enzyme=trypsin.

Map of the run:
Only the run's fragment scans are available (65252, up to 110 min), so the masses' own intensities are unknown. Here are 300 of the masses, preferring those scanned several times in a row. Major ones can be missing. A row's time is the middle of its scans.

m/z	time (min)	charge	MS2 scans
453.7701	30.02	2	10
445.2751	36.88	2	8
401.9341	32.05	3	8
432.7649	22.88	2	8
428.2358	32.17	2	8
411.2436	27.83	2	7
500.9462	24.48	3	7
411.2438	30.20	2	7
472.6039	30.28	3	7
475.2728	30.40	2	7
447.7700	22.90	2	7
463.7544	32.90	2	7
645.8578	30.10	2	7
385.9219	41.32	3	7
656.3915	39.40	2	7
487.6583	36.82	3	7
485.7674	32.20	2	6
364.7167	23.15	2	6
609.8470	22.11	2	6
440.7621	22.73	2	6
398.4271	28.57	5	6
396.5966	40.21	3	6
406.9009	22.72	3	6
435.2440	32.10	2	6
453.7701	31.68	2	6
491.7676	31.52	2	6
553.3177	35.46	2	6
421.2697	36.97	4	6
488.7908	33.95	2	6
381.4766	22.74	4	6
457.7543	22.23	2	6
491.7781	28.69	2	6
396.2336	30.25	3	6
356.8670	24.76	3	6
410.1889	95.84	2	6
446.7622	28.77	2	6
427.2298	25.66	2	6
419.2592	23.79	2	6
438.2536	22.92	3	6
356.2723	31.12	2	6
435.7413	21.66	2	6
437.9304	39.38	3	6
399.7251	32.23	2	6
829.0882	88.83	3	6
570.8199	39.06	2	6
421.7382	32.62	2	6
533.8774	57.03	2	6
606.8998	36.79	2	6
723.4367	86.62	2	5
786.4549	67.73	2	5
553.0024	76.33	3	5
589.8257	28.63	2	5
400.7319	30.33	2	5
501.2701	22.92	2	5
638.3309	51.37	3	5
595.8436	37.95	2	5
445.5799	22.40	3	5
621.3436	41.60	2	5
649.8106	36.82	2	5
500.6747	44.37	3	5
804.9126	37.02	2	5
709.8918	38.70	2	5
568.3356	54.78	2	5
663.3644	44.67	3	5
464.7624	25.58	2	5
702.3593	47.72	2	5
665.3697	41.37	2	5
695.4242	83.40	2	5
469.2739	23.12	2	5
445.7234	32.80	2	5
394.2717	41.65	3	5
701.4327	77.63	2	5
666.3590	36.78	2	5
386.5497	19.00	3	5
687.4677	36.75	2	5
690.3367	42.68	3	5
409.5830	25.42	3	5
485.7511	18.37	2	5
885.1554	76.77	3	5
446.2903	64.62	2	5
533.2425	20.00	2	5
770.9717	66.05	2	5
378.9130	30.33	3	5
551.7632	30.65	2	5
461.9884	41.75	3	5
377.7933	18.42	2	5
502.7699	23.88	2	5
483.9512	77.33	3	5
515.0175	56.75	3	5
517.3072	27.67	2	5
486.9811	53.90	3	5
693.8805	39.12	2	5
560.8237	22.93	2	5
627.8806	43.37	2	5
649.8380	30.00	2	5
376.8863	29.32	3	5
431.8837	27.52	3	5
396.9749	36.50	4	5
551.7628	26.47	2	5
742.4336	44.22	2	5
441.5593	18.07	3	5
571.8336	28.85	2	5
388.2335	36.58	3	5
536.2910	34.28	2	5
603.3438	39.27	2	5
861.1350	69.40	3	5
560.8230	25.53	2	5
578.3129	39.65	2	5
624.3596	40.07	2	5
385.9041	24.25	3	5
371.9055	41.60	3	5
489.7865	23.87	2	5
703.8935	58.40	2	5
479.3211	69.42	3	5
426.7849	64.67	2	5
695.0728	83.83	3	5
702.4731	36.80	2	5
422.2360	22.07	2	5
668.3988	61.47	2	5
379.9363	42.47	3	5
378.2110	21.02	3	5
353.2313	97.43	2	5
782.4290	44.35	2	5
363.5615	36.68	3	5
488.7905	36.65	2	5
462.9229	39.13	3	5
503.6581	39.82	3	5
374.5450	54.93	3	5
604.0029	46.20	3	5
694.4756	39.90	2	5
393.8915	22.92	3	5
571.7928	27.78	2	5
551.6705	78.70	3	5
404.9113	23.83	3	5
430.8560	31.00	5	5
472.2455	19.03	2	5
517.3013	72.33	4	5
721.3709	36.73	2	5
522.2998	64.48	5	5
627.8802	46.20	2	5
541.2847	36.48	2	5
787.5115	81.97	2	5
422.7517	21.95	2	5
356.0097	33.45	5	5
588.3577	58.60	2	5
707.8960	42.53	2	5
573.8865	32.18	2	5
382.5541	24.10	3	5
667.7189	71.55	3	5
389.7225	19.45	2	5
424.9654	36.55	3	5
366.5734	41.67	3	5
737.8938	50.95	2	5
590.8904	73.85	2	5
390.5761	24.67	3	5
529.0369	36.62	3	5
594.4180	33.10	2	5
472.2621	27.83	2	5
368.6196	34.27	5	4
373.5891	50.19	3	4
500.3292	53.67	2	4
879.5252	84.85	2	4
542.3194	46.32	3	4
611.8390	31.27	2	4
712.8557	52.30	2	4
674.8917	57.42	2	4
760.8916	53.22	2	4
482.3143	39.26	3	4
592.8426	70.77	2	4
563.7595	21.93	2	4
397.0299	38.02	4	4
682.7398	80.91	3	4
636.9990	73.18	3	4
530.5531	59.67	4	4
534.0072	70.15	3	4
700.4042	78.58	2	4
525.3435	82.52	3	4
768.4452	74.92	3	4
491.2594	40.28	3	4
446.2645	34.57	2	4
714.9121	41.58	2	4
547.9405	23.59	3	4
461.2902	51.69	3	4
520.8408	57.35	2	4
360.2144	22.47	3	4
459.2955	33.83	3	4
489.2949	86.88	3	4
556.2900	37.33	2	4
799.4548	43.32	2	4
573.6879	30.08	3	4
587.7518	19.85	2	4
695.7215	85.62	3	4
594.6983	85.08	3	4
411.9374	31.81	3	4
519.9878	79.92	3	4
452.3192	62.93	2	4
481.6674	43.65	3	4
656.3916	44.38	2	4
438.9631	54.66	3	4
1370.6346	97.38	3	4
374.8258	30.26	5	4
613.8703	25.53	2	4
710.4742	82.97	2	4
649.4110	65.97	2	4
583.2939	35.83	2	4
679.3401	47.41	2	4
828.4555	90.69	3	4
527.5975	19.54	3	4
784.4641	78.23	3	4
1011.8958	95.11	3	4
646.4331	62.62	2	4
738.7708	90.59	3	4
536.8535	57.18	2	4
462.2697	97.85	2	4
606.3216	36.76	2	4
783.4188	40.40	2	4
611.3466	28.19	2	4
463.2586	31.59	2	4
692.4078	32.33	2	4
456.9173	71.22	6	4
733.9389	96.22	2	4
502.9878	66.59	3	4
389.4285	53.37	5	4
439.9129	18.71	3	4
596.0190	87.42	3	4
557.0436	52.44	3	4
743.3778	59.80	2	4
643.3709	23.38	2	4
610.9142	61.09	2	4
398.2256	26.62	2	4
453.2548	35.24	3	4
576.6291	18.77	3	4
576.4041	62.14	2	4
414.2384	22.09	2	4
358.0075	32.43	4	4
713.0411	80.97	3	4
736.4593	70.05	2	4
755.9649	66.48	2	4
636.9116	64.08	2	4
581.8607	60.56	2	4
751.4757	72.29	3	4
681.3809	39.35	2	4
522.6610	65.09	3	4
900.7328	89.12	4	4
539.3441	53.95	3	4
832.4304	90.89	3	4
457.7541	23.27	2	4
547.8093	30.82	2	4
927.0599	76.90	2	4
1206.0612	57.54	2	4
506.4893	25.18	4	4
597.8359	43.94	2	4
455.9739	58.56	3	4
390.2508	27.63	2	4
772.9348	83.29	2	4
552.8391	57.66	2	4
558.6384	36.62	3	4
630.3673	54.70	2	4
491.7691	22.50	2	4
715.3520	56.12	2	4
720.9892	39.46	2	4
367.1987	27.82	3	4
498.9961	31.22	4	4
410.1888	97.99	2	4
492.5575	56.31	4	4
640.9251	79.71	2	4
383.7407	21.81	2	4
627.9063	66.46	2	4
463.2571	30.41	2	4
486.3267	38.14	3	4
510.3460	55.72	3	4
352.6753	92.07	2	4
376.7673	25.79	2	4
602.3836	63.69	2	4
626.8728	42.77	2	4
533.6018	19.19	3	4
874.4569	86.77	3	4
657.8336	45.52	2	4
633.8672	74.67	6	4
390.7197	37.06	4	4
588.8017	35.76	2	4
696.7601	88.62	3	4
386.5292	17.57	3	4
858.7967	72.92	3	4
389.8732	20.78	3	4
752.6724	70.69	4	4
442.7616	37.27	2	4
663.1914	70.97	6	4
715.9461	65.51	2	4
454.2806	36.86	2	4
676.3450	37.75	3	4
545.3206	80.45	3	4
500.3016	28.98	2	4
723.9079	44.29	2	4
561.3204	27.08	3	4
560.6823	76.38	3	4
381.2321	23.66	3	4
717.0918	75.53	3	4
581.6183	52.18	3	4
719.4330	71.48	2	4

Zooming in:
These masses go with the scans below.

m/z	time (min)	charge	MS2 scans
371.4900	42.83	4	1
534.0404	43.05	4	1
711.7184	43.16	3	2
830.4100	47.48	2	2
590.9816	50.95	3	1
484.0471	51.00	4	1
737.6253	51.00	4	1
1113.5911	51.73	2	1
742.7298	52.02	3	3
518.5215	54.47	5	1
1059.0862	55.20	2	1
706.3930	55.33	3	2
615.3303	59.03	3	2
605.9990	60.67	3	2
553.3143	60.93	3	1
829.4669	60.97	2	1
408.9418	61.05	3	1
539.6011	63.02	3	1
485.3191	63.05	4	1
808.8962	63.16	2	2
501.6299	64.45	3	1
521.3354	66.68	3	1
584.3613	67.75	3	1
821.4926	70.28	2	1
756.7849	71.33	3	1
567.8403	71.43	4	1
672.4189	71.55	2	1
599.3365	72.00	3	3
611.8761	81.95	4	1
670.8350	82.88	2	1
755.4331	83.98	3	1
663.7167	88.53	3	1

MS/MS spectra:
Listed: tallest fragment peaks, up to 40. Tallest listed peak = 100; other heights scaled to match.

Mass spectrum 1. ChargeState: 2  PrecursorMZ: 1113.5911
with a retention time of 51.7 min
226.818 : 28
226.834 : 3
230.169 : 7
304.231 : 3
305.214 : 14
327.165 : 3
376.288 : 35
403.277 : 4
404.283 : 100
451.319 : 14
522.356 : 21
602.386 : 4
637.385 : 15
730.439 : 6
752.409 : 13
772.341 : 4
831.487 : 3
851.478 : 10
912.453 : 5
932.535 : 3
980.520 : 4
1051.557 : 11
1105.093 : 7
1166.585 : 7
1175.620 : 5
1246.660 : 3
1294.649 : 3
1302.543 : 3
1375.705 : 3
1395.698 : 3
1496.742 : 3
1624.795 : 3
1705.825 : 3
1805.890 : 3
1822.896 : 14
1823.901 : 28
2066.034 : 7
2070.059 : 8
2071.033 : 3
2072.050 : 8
Fragment assignments: 451.319: y1 +K(tmtpro) | 522.356: y2 +A | 637.385: y3 +D | 752.409: y4 +D | 851.478: y5 +V | 980.520: y6 +E | 1051.557: y7 +A | 1166.585: y8 +D | 1294.649: y9 +Q | 1395.698: y10 +T | 1496.742: y11 +T | 1624.795: y13 +GA | 1822.896: y15 +PT | 404.283: b1 +(tmtpro)-V | 602.386: b3 +PT | 730.439: b5 +GA | 831.487: b6 +T | 932.535: b7 +T | 1175.620: b9 +QD | 1246.660: b10 +A | 1375.705: b11 +E | 376.288: a1 | 327.165: internal PTGA | 305.214: cleaved tag | 1823.901: y15+i
Proposed sequence: (tmtpro)-VPTGATTQDAEVDDAK(tmtpro) (0.99)

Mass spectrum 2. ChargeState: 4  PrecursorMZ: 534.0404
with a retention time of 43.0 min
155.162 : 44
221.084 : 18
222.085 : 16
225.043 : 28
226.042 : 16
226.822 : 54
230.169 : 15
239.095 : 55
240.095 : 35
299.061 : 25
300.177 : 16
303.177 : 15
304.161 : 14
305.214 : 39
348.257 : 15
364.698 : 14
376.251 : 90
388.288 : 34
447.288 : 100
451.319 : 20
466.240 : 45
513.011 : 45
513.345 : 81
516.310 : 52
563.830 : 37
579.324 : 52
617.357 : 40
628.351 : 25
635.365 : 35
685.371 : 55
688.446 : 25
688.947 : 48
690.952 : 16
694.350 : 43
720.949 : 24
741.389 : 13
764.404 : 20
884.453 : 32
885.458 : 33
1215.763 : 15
Fragment assignments: 303.177: y2 +QR | 466.240: y3 +Y | 579.324: y4 +L | 694.350: y5 +D | 563.830: y6^2 +K(tmtpro) | 628.351: y7^2 +E | 685.371: y8^2 +N | 376.251: b1 +(tmtpro)-A | 447.288: b2 +A | 635.365: b4 +ST | 764.404: b5 +E | 516.310: b3-18 | 617.357: b4-18 | 348.257: a1 | 305.214: cleaved tag
Proposed sequence: (tmtpro)-AASTENEK(tmtpro)DLYQR (0.99)

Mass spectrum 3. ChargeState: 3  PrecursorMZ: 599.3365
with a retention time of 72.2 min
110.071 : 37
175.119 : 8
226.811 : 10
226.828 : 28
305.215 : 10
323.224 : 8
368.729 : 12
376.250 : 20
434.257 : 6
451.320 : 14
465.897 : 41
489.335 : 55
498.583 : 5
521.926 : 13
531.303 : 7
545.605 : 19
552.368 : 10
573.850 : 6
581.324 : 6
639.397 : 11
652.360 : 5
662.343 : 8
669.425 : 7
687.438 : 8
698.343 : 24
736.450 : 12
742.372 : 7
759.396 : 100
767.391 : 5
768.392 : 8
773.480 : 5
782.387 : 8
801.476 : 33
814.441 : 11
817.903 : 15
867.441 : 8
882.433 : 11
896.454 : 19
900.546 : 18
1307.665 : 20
Fragment assignments: 175.119: y1 +R | 531.303: y4 +GWL | 662.343: y5 +M | 759.396: y6 +P | 896.454: y7 +H | 1307.665: y11 | 376.250: b1 +(tmtpro)-A | 489.335: b2 +I | 687.438: b4 +PT | 801.476: b5 +N | 900.546: b6 +V | 742.372: y6-17 | 669.425: b4-18 | 773.480: a5 | 110.071: imm(H) | 305.215: cleaved tag
Proposed sequence: (tmtpro)-AIPTNVHPMGWLR (0.99)

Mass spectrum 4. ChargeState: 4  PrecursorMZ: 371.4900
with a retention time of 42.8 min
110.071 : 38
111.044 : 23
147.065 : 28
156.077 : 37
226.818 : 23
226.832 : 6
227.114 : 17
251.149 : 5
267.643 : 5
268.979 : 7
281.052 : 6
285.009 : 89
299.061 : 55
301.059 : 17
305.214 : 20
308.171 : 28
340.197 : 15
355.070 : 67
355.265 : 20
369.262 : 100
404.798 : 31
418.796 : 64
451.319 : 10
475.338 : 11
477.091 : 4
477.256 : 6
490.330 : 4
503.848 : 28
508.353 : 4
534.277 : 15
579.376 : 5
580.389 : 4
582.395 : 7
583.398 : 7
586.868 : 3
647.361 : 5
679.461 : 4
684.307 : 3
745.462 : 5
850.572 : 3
Fragment assignments: 156.077: y1 +H | 227.114: y2 +A | 340.197: y3 +L | 477.256: y4 +H | 534.277: y5 +G | 267.643: y5^2 | 647.361: y6 +I | 369.262: b1^2 +(tmtpro)-K(tmtpro) | 418.796: b2^2 +V | 475.338: b3^2 +I | 503.848: b4^2 +G | 251.149: internal HL | 308.171: internal IGH | 110.071: imm(H) | 305.214: cleaved tag
Proposed sequence: (tmtpro)-K(tmtpro)VIGHLAH (0.99)

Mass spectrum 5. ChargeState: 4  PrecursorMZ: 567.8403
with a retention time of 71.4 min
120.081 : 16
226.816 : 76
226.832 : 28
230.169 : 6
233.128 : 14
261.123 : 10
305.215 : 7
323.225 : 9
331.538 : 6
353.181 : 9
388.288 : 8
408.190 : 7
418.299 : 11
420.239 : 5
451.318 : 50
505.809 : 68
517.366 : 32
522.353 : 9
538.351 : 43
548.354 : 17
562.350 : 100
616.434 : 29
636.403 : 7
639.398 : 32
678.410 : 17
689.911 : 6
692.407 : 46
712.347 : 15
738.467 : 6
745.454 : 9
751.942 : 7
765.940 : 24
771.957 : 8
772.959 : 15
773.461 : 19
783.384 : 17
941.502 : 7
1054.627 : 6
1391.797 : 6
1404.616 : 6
Fragment assignments: 451.318: y1 +K(tmtpro) | 538.351: y2 +S | 639.398: y3 +T | 738.467: y4 +V | 420.239: b1 +(tmtpro)-D | 505.809: b4^2 +GTK(tmtpro) | 562.350: b5^2 +I | 692.407: b7^2 +PY | 765.940: b8^2 +F | 233.128: internal PY-28 | 261.123: internal PY | 408.190: internal PYF | 120.081: imm(F) | 305.215: cleaved tag
Proposed sequence: (tmtpro)-DGTK(tmtpro)IPYFVTSK(tmtpro) (0.99)

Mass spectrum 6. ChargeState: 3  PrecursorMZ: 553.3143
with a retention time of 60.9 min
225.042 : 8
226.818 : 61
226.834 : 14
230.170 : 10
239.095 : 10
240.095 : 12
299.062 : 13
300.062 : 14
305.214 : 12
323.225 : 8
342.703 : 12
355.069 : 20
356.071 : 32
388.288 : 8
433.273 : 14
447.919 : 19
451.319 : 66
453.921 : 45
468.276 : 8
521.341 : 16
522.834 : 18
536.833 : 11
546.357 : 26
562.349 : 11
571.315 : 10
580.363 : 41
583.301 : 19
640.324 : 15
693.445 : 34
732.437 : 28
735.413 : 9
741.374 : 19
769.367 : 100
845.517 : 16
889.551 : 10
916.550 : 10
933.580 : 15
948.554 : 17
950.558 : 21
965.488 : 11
Fragment assignments: 451.319: y1 +K(tmtpro) | 580.363: y2 +E | 693.445: y3 +L | 468.276: b1 +(tmtpro)-Y | 583.301: b2 +D | 640.324: b3 +G | 769.367: b4 +E | 965.488: b6 +PV | 562.349: y2-18 | 741.374: a4 | 305.214: cleaved tag
Proposed sequence: (tmtpro)-YDGEPVLEK(tmtpro) (0.99)

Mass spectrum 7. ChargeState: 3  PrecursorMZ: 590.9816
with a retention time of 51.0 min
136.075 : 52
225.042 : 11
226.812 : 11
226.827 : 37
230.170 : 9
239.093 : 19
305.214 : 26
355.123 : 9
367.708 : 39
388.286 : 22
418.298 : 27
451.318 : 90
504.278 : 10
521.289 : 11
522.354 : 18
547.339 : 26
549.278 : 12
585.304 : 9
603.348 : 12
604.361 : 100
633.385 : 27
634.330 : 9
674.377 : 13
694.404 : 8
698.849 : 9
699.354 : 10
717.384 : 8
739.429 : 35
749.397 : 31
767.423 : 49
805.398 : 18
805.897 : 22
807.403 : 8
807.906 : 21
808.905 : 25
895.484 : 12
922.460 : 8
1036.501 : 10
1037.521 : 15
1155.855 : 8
Fragment assignments: 504.278: y4 | 603.348: y5 +V | 674.377: y6 +A | 1037.521: y9 +FSE | 367.708: b4^2 | 549.278: b7^2 +FSE | 634.330: b9^2 +AV | 698.849: b10^2 +Q(deam) | 717.384: b4-17 | 585.304: precursor-17^3 | 305.214: cleaved tag | 699.354: b10^2+i
Proposed sequence: (tmtpro)-RSADFSEAVQ(deam)TVR (0.75) or another sequence or form (0.25)

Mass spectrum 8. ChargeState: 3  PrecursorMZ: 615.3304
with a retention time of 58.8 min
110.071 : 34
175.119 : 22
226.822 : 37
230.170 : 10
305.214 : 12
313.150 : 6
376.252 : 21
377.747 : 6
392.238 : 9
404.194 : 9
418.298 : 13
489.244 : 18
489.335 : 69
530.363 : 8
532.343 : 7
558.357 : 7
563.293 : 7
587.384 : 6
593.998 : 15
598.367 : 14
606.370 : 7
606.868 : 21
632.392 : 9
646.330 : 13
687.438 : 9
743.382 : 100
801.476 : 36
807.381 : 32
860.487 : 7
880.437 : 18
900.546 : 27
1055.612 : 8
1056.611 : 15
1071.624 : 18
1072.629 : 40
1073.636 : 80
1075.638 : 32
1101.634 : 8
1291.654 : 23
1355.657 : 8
Relative to scan 3, this peptide measures about 47.98 Da heavier. Shared peaks include that scan's b1, b2, b4, b5, b6 and y1. Shifted by that mass: that scan's y6 to 807.381, y11 to 1355.657.
Fragment assignments: 175.119: y1 +R | 563.293: y4 +GW(diox)L | 807.381: y6 +PM(ox) | 404.194: y6^2 | 1355.657: y11 | 376.252: b1 +(tmtpro)-A | 489.335: b2 +I | 687.438: b4 +PT | 801.476: b5 +N | 900.546: b6 +V | 489.244: y3-17 | 646.330: y5-64 | 743.382: y6-64 | 880.437: y7-64 | 1291.654: y11-64 | 593.998: precursor-64^3 | 313.150: internal PTN | 110.071: imm(H) | 305.214: cleaved tag
Proposed sequence: (tmtpro)-AIPTNVHPM(ox)GW(diox)LR (0.80) or another sequence or form (0.20)

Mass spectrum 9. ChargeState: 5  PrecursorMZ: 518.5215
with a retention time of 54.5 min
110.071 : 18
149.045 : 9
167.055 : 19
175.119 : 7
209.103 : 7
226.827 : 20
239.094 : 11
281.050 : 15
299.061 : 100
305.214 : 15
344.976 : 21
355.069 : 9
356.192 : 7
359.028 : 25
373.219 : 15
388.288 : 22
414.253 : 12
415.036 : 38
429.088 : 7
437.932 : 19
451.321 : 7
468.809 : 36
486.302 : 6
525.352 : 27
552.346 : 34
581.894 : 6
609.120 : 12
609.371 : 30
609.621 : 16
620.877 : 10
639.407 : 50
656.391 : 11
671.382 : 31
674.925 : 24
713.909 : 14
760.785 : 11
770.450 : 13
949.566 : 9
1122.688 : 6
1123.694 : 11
Fragment assignments: 175.119: y1 +R | 373.219: y3 +PT | 486.302: y4 +L | 671.382: y6 +GQ | 552.346: y7^2 +K(tmtpro) | 620.877: y8^2 +H | 414.253: y8^3 | 656.391: y9^2 +A | 437.932: y9^3 | 713.909: y10^2 +D | 770.450: y11^2 +L | 468.809: b4^2 | 525.352: b5^2 +L | 581.894: b6^2 +L | 639.407: b7^2 +D | 674.925: b8^2 +A | 356.192: y3-17 | 209.103: internal AH | 110.071: imm(H) | 305.214: cleaved tag
Proposed sequence: (tmtpro)-AAGK(tmtpro)LLDAHK(tmtpro)GQLPTR (0.99)

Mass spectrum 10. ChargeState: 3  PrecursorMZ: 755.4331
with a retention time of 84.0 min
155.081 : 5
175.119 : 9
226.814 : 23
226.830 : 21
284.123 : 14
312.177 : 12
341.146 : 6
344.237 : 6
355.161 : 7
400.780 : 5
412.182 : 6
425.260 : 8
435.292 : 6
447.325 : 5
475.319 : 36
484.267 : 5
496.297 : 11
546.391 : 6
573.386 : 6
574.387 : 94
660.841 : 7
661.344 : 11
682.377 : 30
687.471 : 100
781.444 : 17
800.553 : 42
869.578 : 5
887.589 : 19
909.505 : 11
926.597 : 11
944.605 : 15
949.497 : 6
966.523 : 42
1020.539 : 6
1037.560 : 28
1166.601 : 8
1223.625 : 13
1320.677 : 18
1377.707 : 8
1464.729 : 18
Fragment assignments: 175.119: y1 +R | 312.177: y2 +H | 425.260: y3 +L | 496.297: y4 +A | 682.377: y5 +W | 781.444: y6 +V | 909.505: y7 +Q | 966.523: y8 +G | 1037.560: y9 +A | 1166.601: y10 +E | 1223.625: y11 +G | 1320.677: y12 +P | 660.841: y12^2 | 1377.707: y13 +G | 1464.729: y14 +S | 475.319: b2 +(tmtpro)-GL | 574.387: b3 +V | 687.471: b4 +L | 800.553: b5 +L | 887.589: b6 +S | 944.605: b7 +G | 949.497: y8-17 | 1020.539: y9-17 | 869.578: b6-18 | 926.597: b7-18 | 447.325: a2 | 546.391: a3 | 155.081: internal GP | 284.123: internal PGE | 341.146: internal GPGE | 355.161: internal PGEA | 412.182: internal PGEAG | 661.344: y12^2+i
Proposed sequence: (tmtpro)-GLVLLSGPGEAGQVWALHR (0.99)

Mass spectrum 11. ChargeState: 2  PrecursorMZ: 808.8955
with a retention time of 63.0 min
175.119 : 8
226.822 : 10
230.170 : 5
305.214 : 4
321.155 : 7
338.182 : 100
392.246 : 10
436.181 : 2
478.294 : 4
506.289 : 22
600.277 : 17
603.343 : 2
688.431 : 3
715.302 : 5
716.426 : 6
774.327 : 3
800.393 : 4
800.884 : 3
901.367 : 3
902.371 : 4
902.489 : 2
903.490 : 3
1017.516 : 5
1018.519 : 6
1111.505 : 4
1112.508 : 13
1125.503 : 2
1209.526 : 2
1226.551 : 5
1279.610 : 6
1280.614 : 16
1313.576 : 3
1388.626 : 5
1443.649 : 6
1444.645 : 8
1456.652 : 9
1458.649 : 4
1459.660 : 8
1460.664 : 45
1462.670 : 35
Fragment assignments: 175.119: y1 +R | 338.182: y2 +Y | 600.277: y4 +FD | 715.302: y5 +D | 901.367: y7 +GE | 1111.505: y9 +PL | 392.246: b1 +(tmtpro)-S | 506.289: b2 +N | 603.343: b3 +P | 716.426: b4 +L | 902.489: b6 +GE | 1017.516: b7 +D | 1279.610: b9 +FD | 321.155: y2-17 | 436.181: y3-17 | 478.294: a2 | 688.431: a4 | 305.214: cleaved tag | 902.371: y7+i | 1018.519: b7+i
Proposed sequence: (tmtpro)-SNPLGEDFDYR (0.99)

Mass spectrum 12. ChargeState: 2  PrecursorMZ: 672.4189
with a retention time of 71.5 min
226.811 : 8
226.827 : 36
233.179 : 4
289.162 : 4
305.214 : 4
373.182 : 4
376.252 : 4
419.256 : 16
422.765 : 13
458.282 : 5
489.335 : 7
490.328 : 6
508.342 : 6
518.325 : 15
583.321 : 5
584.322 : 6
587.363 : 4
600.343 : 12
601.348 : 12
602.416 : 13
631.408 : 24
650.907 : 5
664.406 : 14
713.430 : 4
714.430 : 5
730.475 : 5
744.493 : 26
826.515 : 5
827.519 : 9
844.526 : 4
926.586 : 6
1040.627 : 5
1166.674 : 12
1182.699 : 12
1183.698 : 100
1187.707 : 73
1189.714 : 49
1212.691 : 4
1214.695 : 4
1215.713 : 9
Fragment assignments: 289.162: y2 +NR | 600.343: y5 +PLT | 713.430: y6 +L | 826.515: y7 +L | 419.256: b1 +(tmtpro)-N | 518.325: b2 +V | 631.408: b3 +L | 744.493: b4 +L | 373.182: y3-17 | 583.321: y5-17 | 490.328: a2 | 305.214: cleaved tag
Proposed sequence: (tmtpro)-NVLLPLTNR (0.99)

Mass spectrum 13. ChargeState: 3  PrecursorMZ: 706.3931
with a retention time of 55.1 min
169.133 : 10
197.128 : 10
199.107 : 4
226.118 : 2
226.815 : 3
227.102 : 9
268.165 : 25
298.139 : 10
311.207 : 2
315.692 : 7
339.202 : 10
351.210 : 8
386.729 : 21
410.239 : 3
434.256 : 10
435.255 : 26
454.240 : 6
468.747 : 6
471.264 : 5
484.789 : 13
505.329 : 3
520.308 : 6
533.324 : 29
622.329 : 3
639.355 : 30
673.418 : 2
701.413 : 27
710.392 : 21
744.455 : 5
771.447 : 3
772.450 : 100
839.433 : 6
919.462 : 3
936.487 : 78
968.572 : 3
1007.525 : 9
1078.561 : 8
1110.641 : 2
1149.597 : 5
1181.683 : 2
Fragment assignments: 471.264: y4 | 639.355: y6 +PA | 710.392: y7 +A | 839.433: y8 +E | 936.487: y9 +P | 468.747: y9^2 | 1007.525: y10 +A | 1078.561: y11 +A | 1149.597: y12 +A | 434.256: b1 +(tmtpro)-E | 533.324: b2 +V | 701.413: b4 +PA | 772.450: b5 +A | 968.572: b7 +PV | 1110.641: b9 +AA | 1181.683: b10 +A | 454.240: y4-17 | 622.329: y6-17 | 919.462: y9-17 | 505.329: a2 | 673.418: a4 | 744.455: a5 | 169.133: internal VP-28 | 197.128: internal VP | 199.107: internal PE-28 | 226.118: internal PQ | 227.102: internal PE | 268.165: internal VPA | 298.139: internal APE | 339.202: internal VPAA | 410.239: internal PVAAA
Proposed sequence: (tmtpro)-EVPAAPVAAAPEAPAPQAR (0.99)

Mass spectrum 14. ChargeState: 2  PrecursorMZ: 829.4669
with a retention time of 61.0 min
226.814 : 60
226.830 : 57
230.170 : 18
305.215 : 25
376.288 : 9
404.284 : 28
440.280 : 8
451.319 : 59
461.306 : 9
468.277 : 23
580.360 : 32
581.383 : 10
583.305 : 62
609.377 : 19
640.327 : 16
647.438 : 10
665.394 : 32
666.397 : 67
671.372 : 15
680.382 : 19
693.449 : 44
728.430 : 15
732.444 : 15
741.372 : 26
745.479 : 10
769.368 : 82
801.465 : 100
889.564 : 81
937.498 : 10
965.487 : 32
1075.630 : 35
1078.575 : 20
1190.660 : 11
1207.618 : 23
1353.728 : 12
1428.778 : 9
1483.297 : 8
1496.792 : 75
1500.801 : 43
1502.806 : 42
Same neutral mass as scan 6, at another charge and at about the same time. Recurring here: that scan's b1, b2, b3, b4, b6, y1, y2 and y3.
Fragment assignments: 451.319: y1 +K(tmtpro) | 580.360: y2 +E | 693.449: y3 +L | 889.564: y5 +PV | 1075.630: y7 +GE | 1190.660: y8 +D | 468.277: b1 +(tmtpro)-Y | 583.305: b2 +D | 640.327: b3 +G | 769.368: b4 +E | 965.487: b6 +PV | 1078.575: b7 +L | 1207.618: b8 +E | 440.280: a1 | 741.372: a4 | 937.498: a6 | 305.215: cleaved tag
Proposed sequence: (tmtpro)-YDGEPVLEK(tmtpro) (0.99)

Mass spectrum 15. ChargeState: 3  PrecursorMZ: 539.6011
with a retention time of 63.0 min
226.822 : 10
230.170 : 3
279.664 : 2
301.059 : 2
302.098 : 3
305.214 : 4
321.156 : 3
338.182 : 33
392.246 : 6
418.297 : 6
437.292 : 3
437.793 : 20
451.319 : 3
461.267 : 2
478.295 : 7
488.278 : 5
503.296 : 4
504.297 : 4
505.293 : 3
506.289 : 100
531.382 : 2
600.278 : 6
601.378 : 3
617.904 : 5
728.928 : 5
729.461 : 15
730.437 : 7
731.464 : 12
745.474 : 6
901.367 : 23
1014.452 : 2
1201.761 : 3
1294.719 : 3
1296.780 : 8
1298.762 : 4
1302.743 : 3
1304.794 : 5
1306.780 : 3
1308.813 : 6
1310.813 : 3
Same neutral mass as scan 11, in a different charge state and at about the same time. Recurring here: that scan's b1, b2, y2, y4 and y7.
Fragment assignments: 338.182: y2 +YR | 600.278: y4 +FD | 901.367: y7 +GED | 1014.452: y8 +L | 392.246: b1 +(tmtpro)-S | 506.289: b2 +N | 321.156: y2-17 | 488.278: b2-18 | 478.295: a2 | 302.098: internal GED | 305.214: cleaved tag
Proposed sequence: (tmtpro)-SNPLGEDFDYR (0.99)

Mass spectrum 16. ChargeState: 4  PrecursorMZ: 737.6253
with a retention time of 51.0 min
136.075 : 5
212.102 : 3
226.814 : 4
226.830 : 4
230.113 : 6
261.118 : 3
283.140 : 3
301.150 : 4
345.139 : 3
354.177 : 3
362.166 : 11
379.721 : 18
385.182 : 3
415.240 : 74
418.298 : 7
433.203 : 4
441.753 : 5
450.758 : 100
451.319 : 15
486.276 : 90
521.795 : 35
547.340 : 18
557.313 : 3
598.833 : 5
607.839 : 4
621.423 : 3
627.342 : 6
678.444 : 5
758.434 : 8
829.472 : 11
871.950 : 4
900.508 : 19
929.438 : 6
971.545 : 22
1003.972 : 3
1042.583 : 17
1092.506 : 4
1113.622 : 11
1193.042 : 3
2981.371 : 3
Fragment assignments: 451.319: y1 +K(tmtpro) | 621.423: y3 +GL | 678.444: y4 +G | 871.950: y14^2 | 929.438: b9 | 1092.506: b10 +Y | 385.182: b7-18^2 | 136.075: imm(Y)
Proposed sequence: RTDAQNTAAYIGNGDRAETYTGGLK(tmtpro) (0.90)

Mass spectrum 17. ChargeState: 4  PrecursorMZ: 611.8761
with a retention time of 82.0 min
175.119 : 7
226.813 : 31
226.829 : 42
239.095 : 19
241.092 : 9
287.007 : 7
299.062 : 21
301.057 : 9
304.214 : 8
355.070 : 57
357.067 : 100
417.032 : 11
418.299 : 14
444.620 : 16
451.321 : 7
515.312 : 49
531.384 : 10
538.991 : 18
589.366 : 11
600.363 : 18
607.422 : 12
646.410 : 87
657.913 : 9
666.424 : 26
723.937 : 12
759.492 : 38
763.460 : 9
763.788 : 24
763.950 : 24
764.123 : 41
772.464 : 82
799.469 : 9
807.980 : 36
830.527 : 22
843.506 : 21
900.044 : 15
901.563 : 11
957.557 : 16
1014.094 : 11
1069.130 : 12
Fragment assignments: 175.119: y1 +R | 607.422: y2 +K(tmtpro) | 304.214: y2^2 | 666.424: y8^2 | 444.620: y8^3 | 723.937: y9^2 +D | 772.464: y10^2 +P | 515.312: y10^3 | 807.980: y11^2 +A | 538.991: y11^3 | 843.506: y12^2 +A | 900.044: y13^2 +L | 600.363: y13^3 | 957.557: y14^2 +D | 1014.094: y15^2 +L | 418.299: b1 +(tmtpro)-L | 531.384: b2 +L | 646.410: b3 +D | 759.492: b4 +L | 830.527: b5 +A | 901.563: b6 +A | 657.913: y8-17^2 | 763.460: y10-18^2 | 763.950: y10-17^2 | 799.469: y11-17^2
Proposed sequence: (tmtpro)-LLDLAAPDIIVRNEK(tmtpro)R (0.99)

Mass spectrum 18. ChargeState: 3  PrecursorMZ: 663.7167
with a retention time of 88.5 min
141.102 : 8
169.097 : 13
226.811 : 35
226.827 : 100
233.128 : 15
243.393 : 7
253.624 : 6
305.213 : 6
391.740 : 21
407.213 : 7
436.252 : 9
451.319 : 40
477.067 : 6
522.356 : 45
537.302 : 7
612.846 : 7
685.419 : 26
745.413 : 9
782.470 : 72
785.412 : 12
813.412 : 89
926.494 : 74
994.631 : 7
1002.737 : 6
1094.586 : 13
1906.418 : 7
Fragment assignments: 451.319: y1 +K(tmtpro) | 522.356: y2 +A | 685.419: y3 +Y | 782.470: y4 +P | 391.740: y4^2 | 436.252: b1 +(tmtpro)-M | 537.302: b2 +T | 813.412: b4 +FE | 926.494: b5 +L | 1094.586: b7 +PA | 785.412: a4 | 141.102: internal PA-28 | 169.097: internal PA | 305.213: cleaved tag
Proposed sequence: (tmtpro)-MTFELPALPYAK(tmtpro) (0.99)

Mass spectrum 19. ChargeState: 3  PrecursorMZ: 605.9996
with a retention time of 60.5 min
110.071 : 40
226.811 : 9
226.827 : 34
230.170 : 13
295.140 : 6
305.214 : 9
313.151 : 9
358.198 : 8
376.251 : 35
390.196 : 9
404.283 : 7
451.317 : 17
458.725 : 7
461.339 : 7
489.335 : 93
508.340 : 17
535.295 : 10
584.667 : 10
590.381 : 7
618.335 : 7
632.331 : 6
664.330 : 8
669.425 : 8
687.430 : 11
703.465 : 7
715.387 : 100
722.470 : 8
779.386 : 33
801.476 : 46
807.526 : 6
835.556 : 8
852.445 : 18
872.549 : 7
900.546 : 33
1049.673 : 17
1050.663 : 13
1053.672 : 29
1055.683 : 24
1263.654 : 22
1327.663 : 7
Relative to scan 3, this peptide measures about 19.99 Da heavier. Shared peaks include scan 3's b1, b2, b4, b5 and b6. Moved by the same mass: scan 3's y6 to 779.386, y11 to 1327.663.
Fragment assignments: 535.295: y4 | 779.386: y6 +PM(ox) | 390.196: y6^2 | 458.725: y7^2 +H | 1327.663: y11 | 664.330: y11^2 | 376.251: b1 +(tmtpro)-A | 489.335: b2 +I | 687.430: b4 +PT | 801.476: b5 +N | 900.546: b6 +V | 618.335: y5-64 | 715.387: y6-64 | 358.198: y6-64^2 | 852.445: y7-64 | 1263.654: y11-64 | 632.331: y11-64^2 | 669.425: b4-18 | 461.339: a2 | 872.549: a6 | 584.667: precursor-64^3 | 295.140: internal PTN-18 | 313.151: internal PTN | 110.071: imm(H) | 305.214: cleaved tag
Proposed sequence: (tmtpro)-AIPTNVHPM(ox)GW(kyn)LR (0.80) or another sequence or form (0.20)

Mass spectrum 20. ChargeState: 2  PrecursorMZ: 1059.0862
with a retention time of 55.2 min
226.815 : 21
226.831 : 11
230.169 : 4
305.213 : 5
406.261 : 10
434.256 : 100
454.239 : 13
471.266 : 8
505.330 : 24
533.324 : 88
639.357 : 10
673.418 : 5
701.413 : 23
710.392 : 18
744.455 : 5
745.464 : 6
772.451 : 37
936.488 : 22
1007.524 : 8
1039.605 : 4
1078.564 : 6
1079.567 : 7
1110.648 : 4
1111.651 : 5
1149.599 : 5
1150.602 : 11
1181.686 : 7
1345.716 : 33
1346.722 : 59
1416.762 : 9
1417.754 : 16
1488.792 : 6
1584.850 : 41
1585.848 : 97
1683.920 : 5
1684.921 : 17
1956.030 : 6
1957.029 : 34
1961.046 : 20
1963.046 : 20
Same neutral mass as scan 13, at another charge and at about the same time. Shared peaks include that scan's b10, y4, y6, y7, y9, y10, y11 and y12.
Fragment assignments: 471.266: y4 | 639.357: y6 +PA | 710.392: y7 +A | 936.488: y9 +PE | 1007.524: y10 +A | 1078.564: y11 +A | 1149.599: y12 +A | 1345.716: y14 +PV | 1416.762: y15 +A | 1584.850: y17 +PA | 1683.920: y18 +V | 434.256: b1 +(tmtpro)-E | 533.324: b2 +V | 701.413: b4 +PA | 772.451: b5 +A | 1039.605: b8 +PVA | 1110.648: b9 +A | 1181.686: b10 +A | 454.239: y4-17 | 406.261: a1 | 505.330: a2 | 673.418: a4 | 744.455: a5 | 305.213: cleaved tag | 1079.567: y11+i | 1111.651: b9+i
Proposed sequence: (tmtpro)-EVPAAPVAAAPEAPAPQAR (0.99)

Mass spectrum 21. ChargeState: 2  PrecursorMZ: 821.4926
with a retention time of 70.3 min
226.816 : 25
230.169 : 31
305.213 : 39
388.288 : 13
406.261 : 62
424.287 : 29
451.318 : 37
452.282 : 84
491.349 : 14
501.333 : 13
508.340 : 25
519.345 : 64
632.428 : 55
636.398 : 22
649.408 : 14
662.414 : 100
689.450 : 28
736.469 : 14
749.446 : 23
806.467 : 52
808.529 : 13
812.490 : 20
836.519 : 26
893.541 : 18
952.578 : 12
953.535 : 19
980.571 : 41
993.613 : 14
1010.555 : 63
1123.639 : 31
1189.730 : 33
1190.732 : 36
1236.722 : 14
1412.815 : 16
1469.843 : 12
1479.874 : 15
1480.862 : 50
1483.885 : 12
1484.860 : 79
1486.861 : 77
Fragment assignments: 451.318: y1 +K(tmtpro) | 662.414: y3 +PN | 749.446: y4 +S | 806.467: y5 +G | 953.535: y6 +F | 1010.555: y7 +G | 1123.639: y8 +I | 1236.722: y9 +I | 406.261: b1 +(tmtpro)-T | 519.345: b2 +I | 632.428: b3 +I | 689.450: b4 +G | 836.519: b5 +F | 893.541: b6 +G | 980.571: b7 +S | 501.333: b2-18 | 491.349: a2 | 952.578: a7 | 812.490: precursor-18^2 | 305.213: cleaved tag
Proposed sequence: (tmtpro)-TIIGFGSPNK(tmtpro) (0.99)

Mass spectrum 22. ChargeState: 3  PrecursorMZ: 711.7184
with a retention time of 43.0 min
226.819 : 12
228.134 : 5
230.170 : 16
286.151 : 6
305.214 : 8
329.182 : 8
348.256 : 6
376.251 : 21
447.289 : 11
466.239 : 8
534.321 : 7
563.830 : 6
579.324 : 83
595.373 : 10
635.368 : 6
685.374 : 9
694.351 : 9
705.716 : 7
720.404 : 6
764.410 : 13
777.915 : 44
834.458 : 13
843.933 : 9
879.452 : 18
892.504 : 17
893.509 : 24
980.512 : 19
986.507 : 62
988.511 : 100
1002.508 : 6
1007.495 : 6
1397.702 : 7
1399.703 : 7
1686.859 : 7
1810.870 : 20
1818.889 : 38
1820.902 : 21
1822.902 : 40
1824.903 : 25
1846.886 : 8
Same neutral mass as scan 2, at another charge and at about the same time. The peaks in common include scan 2's b2, b4, b5, y3, y4, y5, y6^2 and y8^2.
Fragment assignments: 466.239: y3 +YQR | 579.324: y4 +L | 694.351: y5 +D | 563.830: y6^2 +K(tmtpro) | 685.374: y8^2 +NE | 1686.859: y11 +STE | 843.933: y11^2 | 879.452: y12^2 +A | 376.251: b1 +(tmtpro)-A | 447.289: b2 +A | 534.321: b3 +S | 635.368: b4 +T | 764.410: b5 +E | 1007.495: b7 +NE | 720.404: b8^2 +K(tmtpro) | 777.915: b9^2 +D | 834.458: b10^2 +L | 286.151: y2-17 | 348.256: a1 | 705.716: precursor-18^3 | 305.214: cleaved tag
Proposed sequence: (tmtpro)-AASTENEK(tmtpro)DLYQR (0.99)

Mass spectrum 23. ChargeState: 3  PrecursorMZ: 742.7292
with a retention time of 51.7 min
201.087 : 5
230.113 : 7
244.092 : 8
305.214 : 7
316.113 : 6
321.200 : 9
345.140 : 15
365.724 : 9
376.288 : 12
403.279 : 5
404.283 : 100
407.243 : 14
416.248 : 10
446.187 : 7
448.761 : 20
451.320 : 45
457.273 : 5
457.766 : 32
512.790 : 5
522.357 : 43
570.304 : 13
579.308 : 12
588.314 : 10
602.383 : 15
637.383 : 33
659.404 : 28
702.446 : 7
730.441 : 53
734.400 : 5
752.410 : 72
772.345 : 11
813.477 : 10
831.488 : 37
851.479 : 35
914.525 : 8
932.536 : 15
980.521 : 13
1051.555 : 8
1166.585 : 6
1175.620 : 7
Same neutral mass as scan 1, in a different charge state and at about the same time. Recurring here: scan 1's y1, y2, y3, y4, y5, y6, y7 and y8.
Fragment assignments: 451.320: y1 +K(tmtpro) | 522.357: y2 +A | 637.383: y3 +D | 752.410: y4 +D | 851.479: y5 +V | 980.521: y6 +E | 1051.555: y7 +A | 1166.585: y8 +D | 404.283: b1 +(tmtpro)-V | 602.383: b3 +PT | 659.404: b4 +G | 730.441: b5 +A | 831.488: b6 +T | 932.536: b7 +T | 1175.620: b9 +QD | 734.400: y4-18 | 813.477: b6-18 | 914.525: b7-18 | 376.288: a1 | 702.446: a5 | 201.087: internal AE | 230.113: internal TQ | 244.092: internal QD | 316.113: internal DAE | 345.140: internal TQD | 446.187: internal TTQD | 305.214: cleaved tag
Proposed sequence: (tmtpro)-VPTGATTQDAEVDDAK(tmtpro) (0.99)

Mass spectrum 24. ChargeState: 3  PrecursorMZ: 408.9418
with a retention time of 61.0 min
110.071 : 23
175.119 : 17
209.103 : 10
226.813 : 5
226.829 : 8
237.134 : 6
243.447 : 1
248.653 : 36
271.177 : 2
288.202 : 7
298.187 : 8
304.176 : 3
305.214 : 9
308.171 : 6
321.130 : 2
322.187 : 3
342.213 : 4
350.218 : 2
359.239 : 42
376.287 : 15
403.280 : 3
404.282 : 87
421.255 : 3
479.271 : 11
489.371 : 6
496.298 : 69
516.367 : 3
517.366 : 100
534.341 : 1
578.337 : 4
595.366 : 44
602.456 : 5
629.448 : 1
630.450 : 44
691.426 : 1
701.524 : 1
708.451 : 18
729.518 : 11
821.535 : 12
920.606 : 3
Fragment assignments: 175.119: y1 +R | 288.202: y2 +L | 359.239: y3 +A | 496.298: y4 +H | 248.653: y4^2 | 595.366: y5 +V | 298.187: y5^2 | 708.451: y6 +I | 821.535: y7 +I | 404.282: b1 +(tmtpro)-V | 517.366: b2 +I | 630.450: b3 +I | 729.518: b4 +V | 271.177: y2-17 | 342.213: y3-17 | 479.271: y4-17 | 578.337: y5-17 | 691.426: y6-17 | 376.287: a1 | 489.371: a2 | 602.456: a3 | 701.524: a4 | 209.103: internal HA | 237.134: internal VH | 308.171: internal VHA | 322.187: internal HAL | 350.218: internal IVH | 421.255: internal IVHA | 110.071: imm(H) | 305.214: cleaved tag
Proposed sequence: (tmtpro)-VIIVHALR (0.99)

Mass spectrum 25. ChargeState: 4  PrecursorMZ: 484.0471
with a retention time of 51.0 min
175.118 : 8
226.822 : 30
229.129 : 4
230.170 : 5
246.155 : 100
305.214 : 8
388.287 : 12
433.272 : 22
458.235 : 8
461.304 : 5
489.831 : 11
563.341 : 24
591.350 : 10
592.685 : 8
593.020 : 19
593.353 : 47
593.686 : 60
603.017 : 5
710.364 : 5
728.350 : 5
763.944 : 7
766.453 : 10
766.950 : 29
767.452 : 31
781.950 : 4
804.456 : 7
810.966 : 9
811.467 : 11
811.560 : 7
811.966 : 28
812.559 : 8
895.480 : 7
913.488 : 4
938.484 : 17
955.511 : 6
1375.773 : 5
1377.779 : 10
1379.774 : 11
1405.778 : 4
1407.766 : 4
Fragment assignments: 175.118: y1 +R | 246.155: y2 +A | 458.235: y4 +PD | 955.511: y8 | 433.272: b1 +(tmtpro)-Q | 489.831: b3^2 +IK(tmtpro) | 563.341: b9^3 | 229.129: y2-17 | 728.350: y6-17 | 938.484: y8-17 | 710.364: internal PLMRPD | 305.214: cleaved tag
Proposed sequence: (tmtpro)-QIK(tmtpro)PLMRPDAR (0.99)

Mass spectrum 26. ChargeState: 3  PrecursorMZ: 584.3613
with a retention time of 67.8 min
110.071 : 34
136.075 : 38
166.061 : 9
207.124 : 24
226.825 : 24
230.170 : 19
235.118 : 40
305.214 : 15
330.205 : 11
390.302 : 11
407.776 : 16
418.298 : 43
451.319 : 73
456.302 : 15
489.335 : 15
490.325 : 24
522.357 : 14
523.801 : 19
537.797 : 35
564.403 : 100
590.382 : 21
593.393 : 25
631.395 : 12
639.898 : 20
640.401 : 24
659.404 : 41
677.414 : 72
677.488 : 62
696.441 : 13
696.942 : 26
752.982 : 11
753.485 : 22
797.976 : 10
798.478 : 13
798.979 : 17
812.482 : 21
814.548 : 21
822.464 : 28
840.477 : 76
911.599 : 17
Fragment assignments: 451.319: y1 +K(tmtpro) | 564.403: y2 +L | 677.488: y3 +L | 814.548: y4 +H | 407.776: y4^2 | 911.599: y5 +P | 456.302: y5^2 | 418.298: b1 +(tmtpro)-I | 489.335: b2 +A | 590.382: b3 +T | 677.414: b4 +S | 840.477: b5 +Y | 537.797: b7^2 +PH | 659.404: b4-18 | 822.464: b5-18 | 390.302: a1 | 812.482: a5 | 207.124: internal PH-28 | 235.118: internal PH | 110.071: imm(H) | 136.075: imm(Y) | 305.214: cleaved tag
Proposed sequence: (tmtpro)-IATSYPHLLK(tmtpro) (0.99)

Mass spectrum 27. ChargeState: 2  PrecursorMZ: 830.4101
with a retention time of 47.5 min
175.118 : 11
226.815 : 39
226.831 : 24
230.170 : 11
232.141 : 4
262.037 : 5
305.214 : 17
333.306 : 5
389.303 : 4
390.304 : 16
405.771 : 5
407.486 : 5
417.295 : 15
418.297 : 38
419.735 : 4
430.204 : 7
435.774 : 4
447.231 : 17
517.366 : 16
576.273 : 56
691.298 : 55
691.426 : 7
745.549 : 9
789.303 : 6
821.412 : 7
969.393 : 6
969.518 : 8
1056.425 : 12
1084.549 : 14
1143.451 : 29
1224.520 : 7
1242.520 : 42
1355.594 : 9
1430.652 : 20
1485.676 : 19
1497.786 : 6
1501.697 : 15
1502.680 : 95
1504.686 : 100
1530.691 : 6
Fragment assignments: 175.118: y1 +R | 232.141: y2 +G | 447.231: y4 +NT | 576.273: y5 +E | 691.298: y6 +D | 969.393: y8 +YD | 1056.425: y9 +S | 1143.451: y10 +S | 1242.520: y11 +V | 418.297: b1 +(tmtpro)-I | 517.366: b2 +V | 691.426: b4 +SS | 969.518: b6 +YD | 1084.549: b7 +D | 430.204: y4-17 | 789.303: y7-17 | 1224.520: y11-18 | 390.304: a1 | 305.214: cleaved tag
Proposed sequence: (tmtpro)-IVSSYDDENTGR (0.99)

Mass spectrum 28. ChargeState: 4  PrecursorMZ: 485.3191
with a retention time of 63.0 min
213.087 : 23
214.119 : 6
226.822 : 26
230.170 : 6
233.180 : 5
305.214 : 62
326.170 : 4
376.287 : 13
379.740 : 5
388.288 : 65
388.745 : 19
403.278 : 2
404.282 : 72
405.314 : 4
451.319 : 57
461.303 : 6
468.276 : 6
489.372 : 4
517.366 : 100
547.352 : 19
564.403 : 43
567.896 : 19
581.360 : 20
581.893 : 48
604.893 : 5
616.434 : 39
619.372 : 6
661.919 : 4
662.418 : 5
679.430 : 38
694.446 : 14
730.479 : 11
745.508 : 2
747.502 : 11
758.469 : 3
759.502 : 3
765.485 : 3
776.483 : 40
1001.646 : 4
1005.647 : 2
Fragment assignments: 451.319: y1 +K(tmtpro) | 564.403: y2 +L | 679.430: y3 +D | 776.483: y4 +P | 388.745: y4^2 | 604.893: y5^2 +K(tmtpro) | 661.919: y6^2 +N | 404.282: b1 +(tmtpro)-V | 517.366: b2 +I | 616.434: b3 +V | 730.479: b4 +N | 581.893: b5^2 +K(tmtpro) | 758.469: y4-18 | 379.740: y4-18^2 | 376.287: a1 | 489.372: a2 | 213.087: internal PD | 214.119: internal VN | 326.170: internal PDL | 547.352: internal NK(tmtpro) | 759.502: internal IVNK(tmtpro) | 305.214: cleaved tag | 662.418: y6^2+i
Proposed sequence: (tmtpro)-VIVNK(tmtpro)PDLK(tmtpro) (0.99)

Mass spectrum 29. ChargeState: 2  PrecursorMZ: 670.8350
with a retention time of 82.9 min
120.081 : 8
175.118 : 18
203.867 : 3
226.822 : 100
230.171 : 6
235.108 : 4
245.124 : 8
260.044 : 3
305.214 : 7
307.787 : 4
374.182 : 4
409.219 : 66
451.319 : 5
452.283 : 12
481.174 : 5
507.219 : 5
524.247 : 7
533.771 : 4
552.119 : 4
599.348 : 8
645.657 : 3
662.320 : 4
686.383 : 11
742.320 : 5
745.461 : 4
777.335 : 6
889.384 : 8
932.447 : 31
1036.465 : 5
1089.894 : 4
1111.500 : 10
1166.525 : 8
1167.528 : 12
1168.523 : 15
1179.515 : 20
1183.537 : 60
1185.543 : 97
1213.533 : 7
Fragment assignments: 175.118: y1 +R | 409.219: y3 +FS | 524.247: y4 +D | 742.320: y6 +SM | 889.384: y7 +F | 452.283: b1 +(tmtpro)-F | 599.348: b2 +F | 686.383: b3 +S | 932.447: b5 +MD | 245.124: y2-17 | 507.219: y4-17 | 662.320: precursor-17^2 | 481.174: internal FSMD | 120.081: imm(F) | 305.214: cleaved tag
Proposed sequence: (tmtpro)-FFSMDFSR (0.99)

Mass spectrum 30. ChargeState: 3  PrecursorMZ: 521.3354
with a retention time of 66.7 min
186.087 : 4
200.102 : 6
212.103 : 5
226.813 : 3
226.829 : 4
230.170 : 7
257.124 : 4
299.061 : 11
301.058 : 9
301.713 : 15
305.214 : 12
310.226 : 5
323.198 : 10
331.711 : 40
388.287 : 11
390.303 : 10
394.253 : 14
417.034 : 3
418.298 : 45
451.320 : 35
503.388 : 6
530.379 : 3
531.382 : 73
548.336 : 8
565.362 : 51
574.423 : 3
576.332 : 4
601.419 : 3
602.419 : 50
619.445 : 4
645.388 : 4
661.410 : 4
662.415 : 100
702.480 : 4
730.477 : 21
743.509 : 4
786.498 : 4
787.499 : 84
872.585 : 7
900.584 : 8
Fragment assignments: 451.320: y1 +K(tmtpro) | 565.362: y2 +N | 662.415: y3 +P | 331.711: y3^2 | 418.298: b1 +(tmtpro)-L | 531.382: b2 +I | 602.419: b3 +A | 730.477: b4 +Q | 787.499: b5 +G | 900.584: b6 +L | 548.336: y2-17 | 645.388: y3-17 | 323.198: y3-17^2 | 390.303: a1 | 503.388: a2 | 574.423: a3 | 702.480: a4 | 872.585: a6 | 186.087: internal QG | 200.102: internal AQ | 212.103: internal PN | 257.124: internal AQG | 305.214: cleaved tag
Proposed sequence: (tmtpro)-LIAQGLPNK(tmtpro) (0.99)

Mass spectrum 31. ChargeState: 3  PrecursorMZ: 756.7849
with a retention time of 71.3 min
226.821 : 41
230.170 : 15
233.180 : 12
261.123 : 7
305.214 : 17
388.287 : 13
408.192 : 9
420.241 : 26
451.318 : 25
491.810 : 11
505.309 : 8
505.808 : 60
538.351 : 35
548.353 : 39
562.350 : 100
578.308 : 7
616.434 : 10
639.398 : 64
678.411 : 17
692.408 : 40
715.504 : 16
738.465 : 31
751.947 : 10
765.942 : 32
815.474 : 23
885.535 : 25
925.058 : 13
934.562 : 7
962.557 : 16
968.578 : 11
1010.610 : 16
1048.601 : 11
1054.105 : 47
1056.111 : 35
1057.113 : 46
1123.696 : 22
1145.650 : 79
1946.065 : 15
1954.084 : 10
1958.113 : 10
The same neutral mass as scan 5, in a different charge state and at about the same time. Recurring here: scan 5's b4^2, b5^2, b7^2, b8^2, y1, y2, y3 and y4.
Fragment assignments: 451.318: y1 +K(tmtpro) | 538.351: y2 +S | 639.398: y3 +T | 738.465: y4 +V | 885.535: y5 +F | 1048.601: y6 +Y | 1145.650: y7 +P | 925.058: y11^2 | 420.241: b1 +(tmtpro)-D | 578.308: b3 +GT | 1010.610: b4 +K(tmtpro) | 505.808: b4^2 | 1123.696: b5 +I | 562.350: b5^2 | 692.408: b7^2 +PY | 765.942: b8^2 +F | 815.474: b9^2 +V | 261.123: internal PY | 408.192: internal PYF | 305.214: cleaved tag
Proposed sequence: (tmtpro)-DGTK(tmtpro)IPYFVTSK(tmtpro) (0.99)

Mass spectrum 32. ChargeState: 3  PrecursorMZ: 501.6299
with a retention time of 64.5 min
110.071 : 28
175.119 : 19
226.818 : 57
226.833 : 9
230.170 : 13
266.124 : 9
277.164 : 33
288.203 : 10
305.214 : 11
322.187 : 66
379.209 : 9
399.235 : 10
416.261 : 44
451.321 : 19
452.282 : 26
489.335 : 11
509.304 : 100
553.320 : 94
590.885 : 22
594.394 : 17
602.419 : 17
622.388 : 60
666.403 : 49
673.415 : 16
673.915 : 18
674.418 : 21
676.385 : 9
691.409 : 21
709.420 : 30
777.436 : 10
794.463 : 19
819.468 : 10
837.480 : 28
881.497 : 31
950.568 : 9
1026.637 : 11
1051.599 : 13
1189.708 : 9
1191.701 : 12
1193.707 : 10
Fragment assignments: 175.119: y1 +R | 288.203: y2 +L | 416.261: y3 +Q | 553.320: y4 +H | 277.164: y4^2 | 666.403: y5 +L | 794.463: y6 +Q | 881.497: y7 +S | 1051.599: y9 +GL | 452.282: b1 +(tmtpro)-F | 509.304: b2 +G | 622.388: b3 +L | 709.420: b4 +S | 837.480: b5 +Q | 950.568: b6 +L | 399.235: y3-17 | 777.436: y6-17 | 691.409: b4-18 | 819.468: b5-18 | 594.394: a3 | 266.124: internal HQ | 379.209: internal QLH | 110.071: imm(H) | 305.214: cleaved tag
Proposed sequence: (tmtpro)-FGLSQLHQLR (0.99)

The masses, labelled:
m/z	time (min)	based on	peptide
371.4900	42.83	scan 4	(tmtpro)-K(tmtpro)VIGHLAH
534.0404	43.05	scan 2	(tmtpro)-AASTENEK(tmtpro)DLYQR
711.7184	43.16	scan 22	(tmtpro)-AASTENEK(tmtpro)DLYQR
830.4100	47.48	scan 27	(tmtpro)-IVSSYDDENTGR
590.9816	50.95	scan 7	(tmtpro)-RSADFSEAVQ(deam)TVR (uncertain)
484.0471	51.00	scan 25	(tmtpro)-QIK(tmtpro)PLMRPDAR
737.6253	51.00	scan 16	RTDAQNTAAYIGNGDRAETYTGGLK(tmtpro)
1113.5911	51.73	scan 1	(tmtpro)-VPTGATTQDAEVDDAK(tmtpro)
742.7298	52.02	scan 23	(tmtpro)-VPTGATTQDAEVDDAK(tmtpro)
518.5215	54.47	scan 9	(tmtpro)-AAGK(tmtpro)LLDAHK(tmtpro)GQLPTR
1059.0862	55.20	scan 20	(tmtpro)-EVPAAPVAAAPEAPAPQAR
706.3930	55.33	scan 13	(tmtpro)-EVPAAPVAAAPEAPAPQAR
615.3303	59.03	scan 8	(tmtpro)-AIPTNVHPM(ox)GW(diox)LR (uncertain)
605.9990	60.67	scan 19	(tmtpro)-AIPTNVHPM(ox)GW(kyn)LR (uncertain)
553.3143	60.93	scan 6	(tmtpro)-YDGEPVLEK(tmtpro)
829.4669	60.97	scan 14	(tmtpro)-YDGEPVLEK(tmtpro)
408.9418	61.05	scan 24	(tmtpro)-VIIVHALR
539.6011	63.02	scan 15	(tmtpro)-SNPLGEDFDYR
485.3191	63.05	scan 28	(tmtpro)-VIVNK(tmtpro)PDLK(tmtpro)
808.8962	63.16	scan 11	(tmtpro)-SNPLGEDFDYR
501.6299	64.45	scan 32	(tmtpro)-FGLSQLHQLR
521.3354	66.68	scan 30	(tmtpro)-LIAQGLPNK(tmtpro)
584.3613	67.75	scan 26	(tmtpro)-IATSYPHLLK(tmtpro)
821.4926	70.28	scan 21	(tmtpro)-TIIGFGSPNK(tmtpro)
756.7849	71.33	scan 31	(tmtpro)-DGTK(tmtpro)IPYFVTSK(tmtpro)
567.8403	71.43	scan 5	(tmtpro)-DGTK(tmtpro)IPYFVTSK(tmtpro)
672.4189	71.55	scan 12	(tmtpro)-NVLLPLTNR
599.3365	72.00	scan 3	(tmtpro)-AIPTNVHPMGWLR
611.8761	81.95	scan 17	(tmtpro)-LLDLAAPDIIVRNEK(tmtpro)R
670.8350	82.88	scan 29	(tmtpro)-FFSMDFSR
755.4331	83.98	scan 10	(tmtpro)-GLVLLSGPGEAGQVWALHR
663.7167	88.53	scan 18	(tmtpro)-MTFELPALPYAK(tmtpro)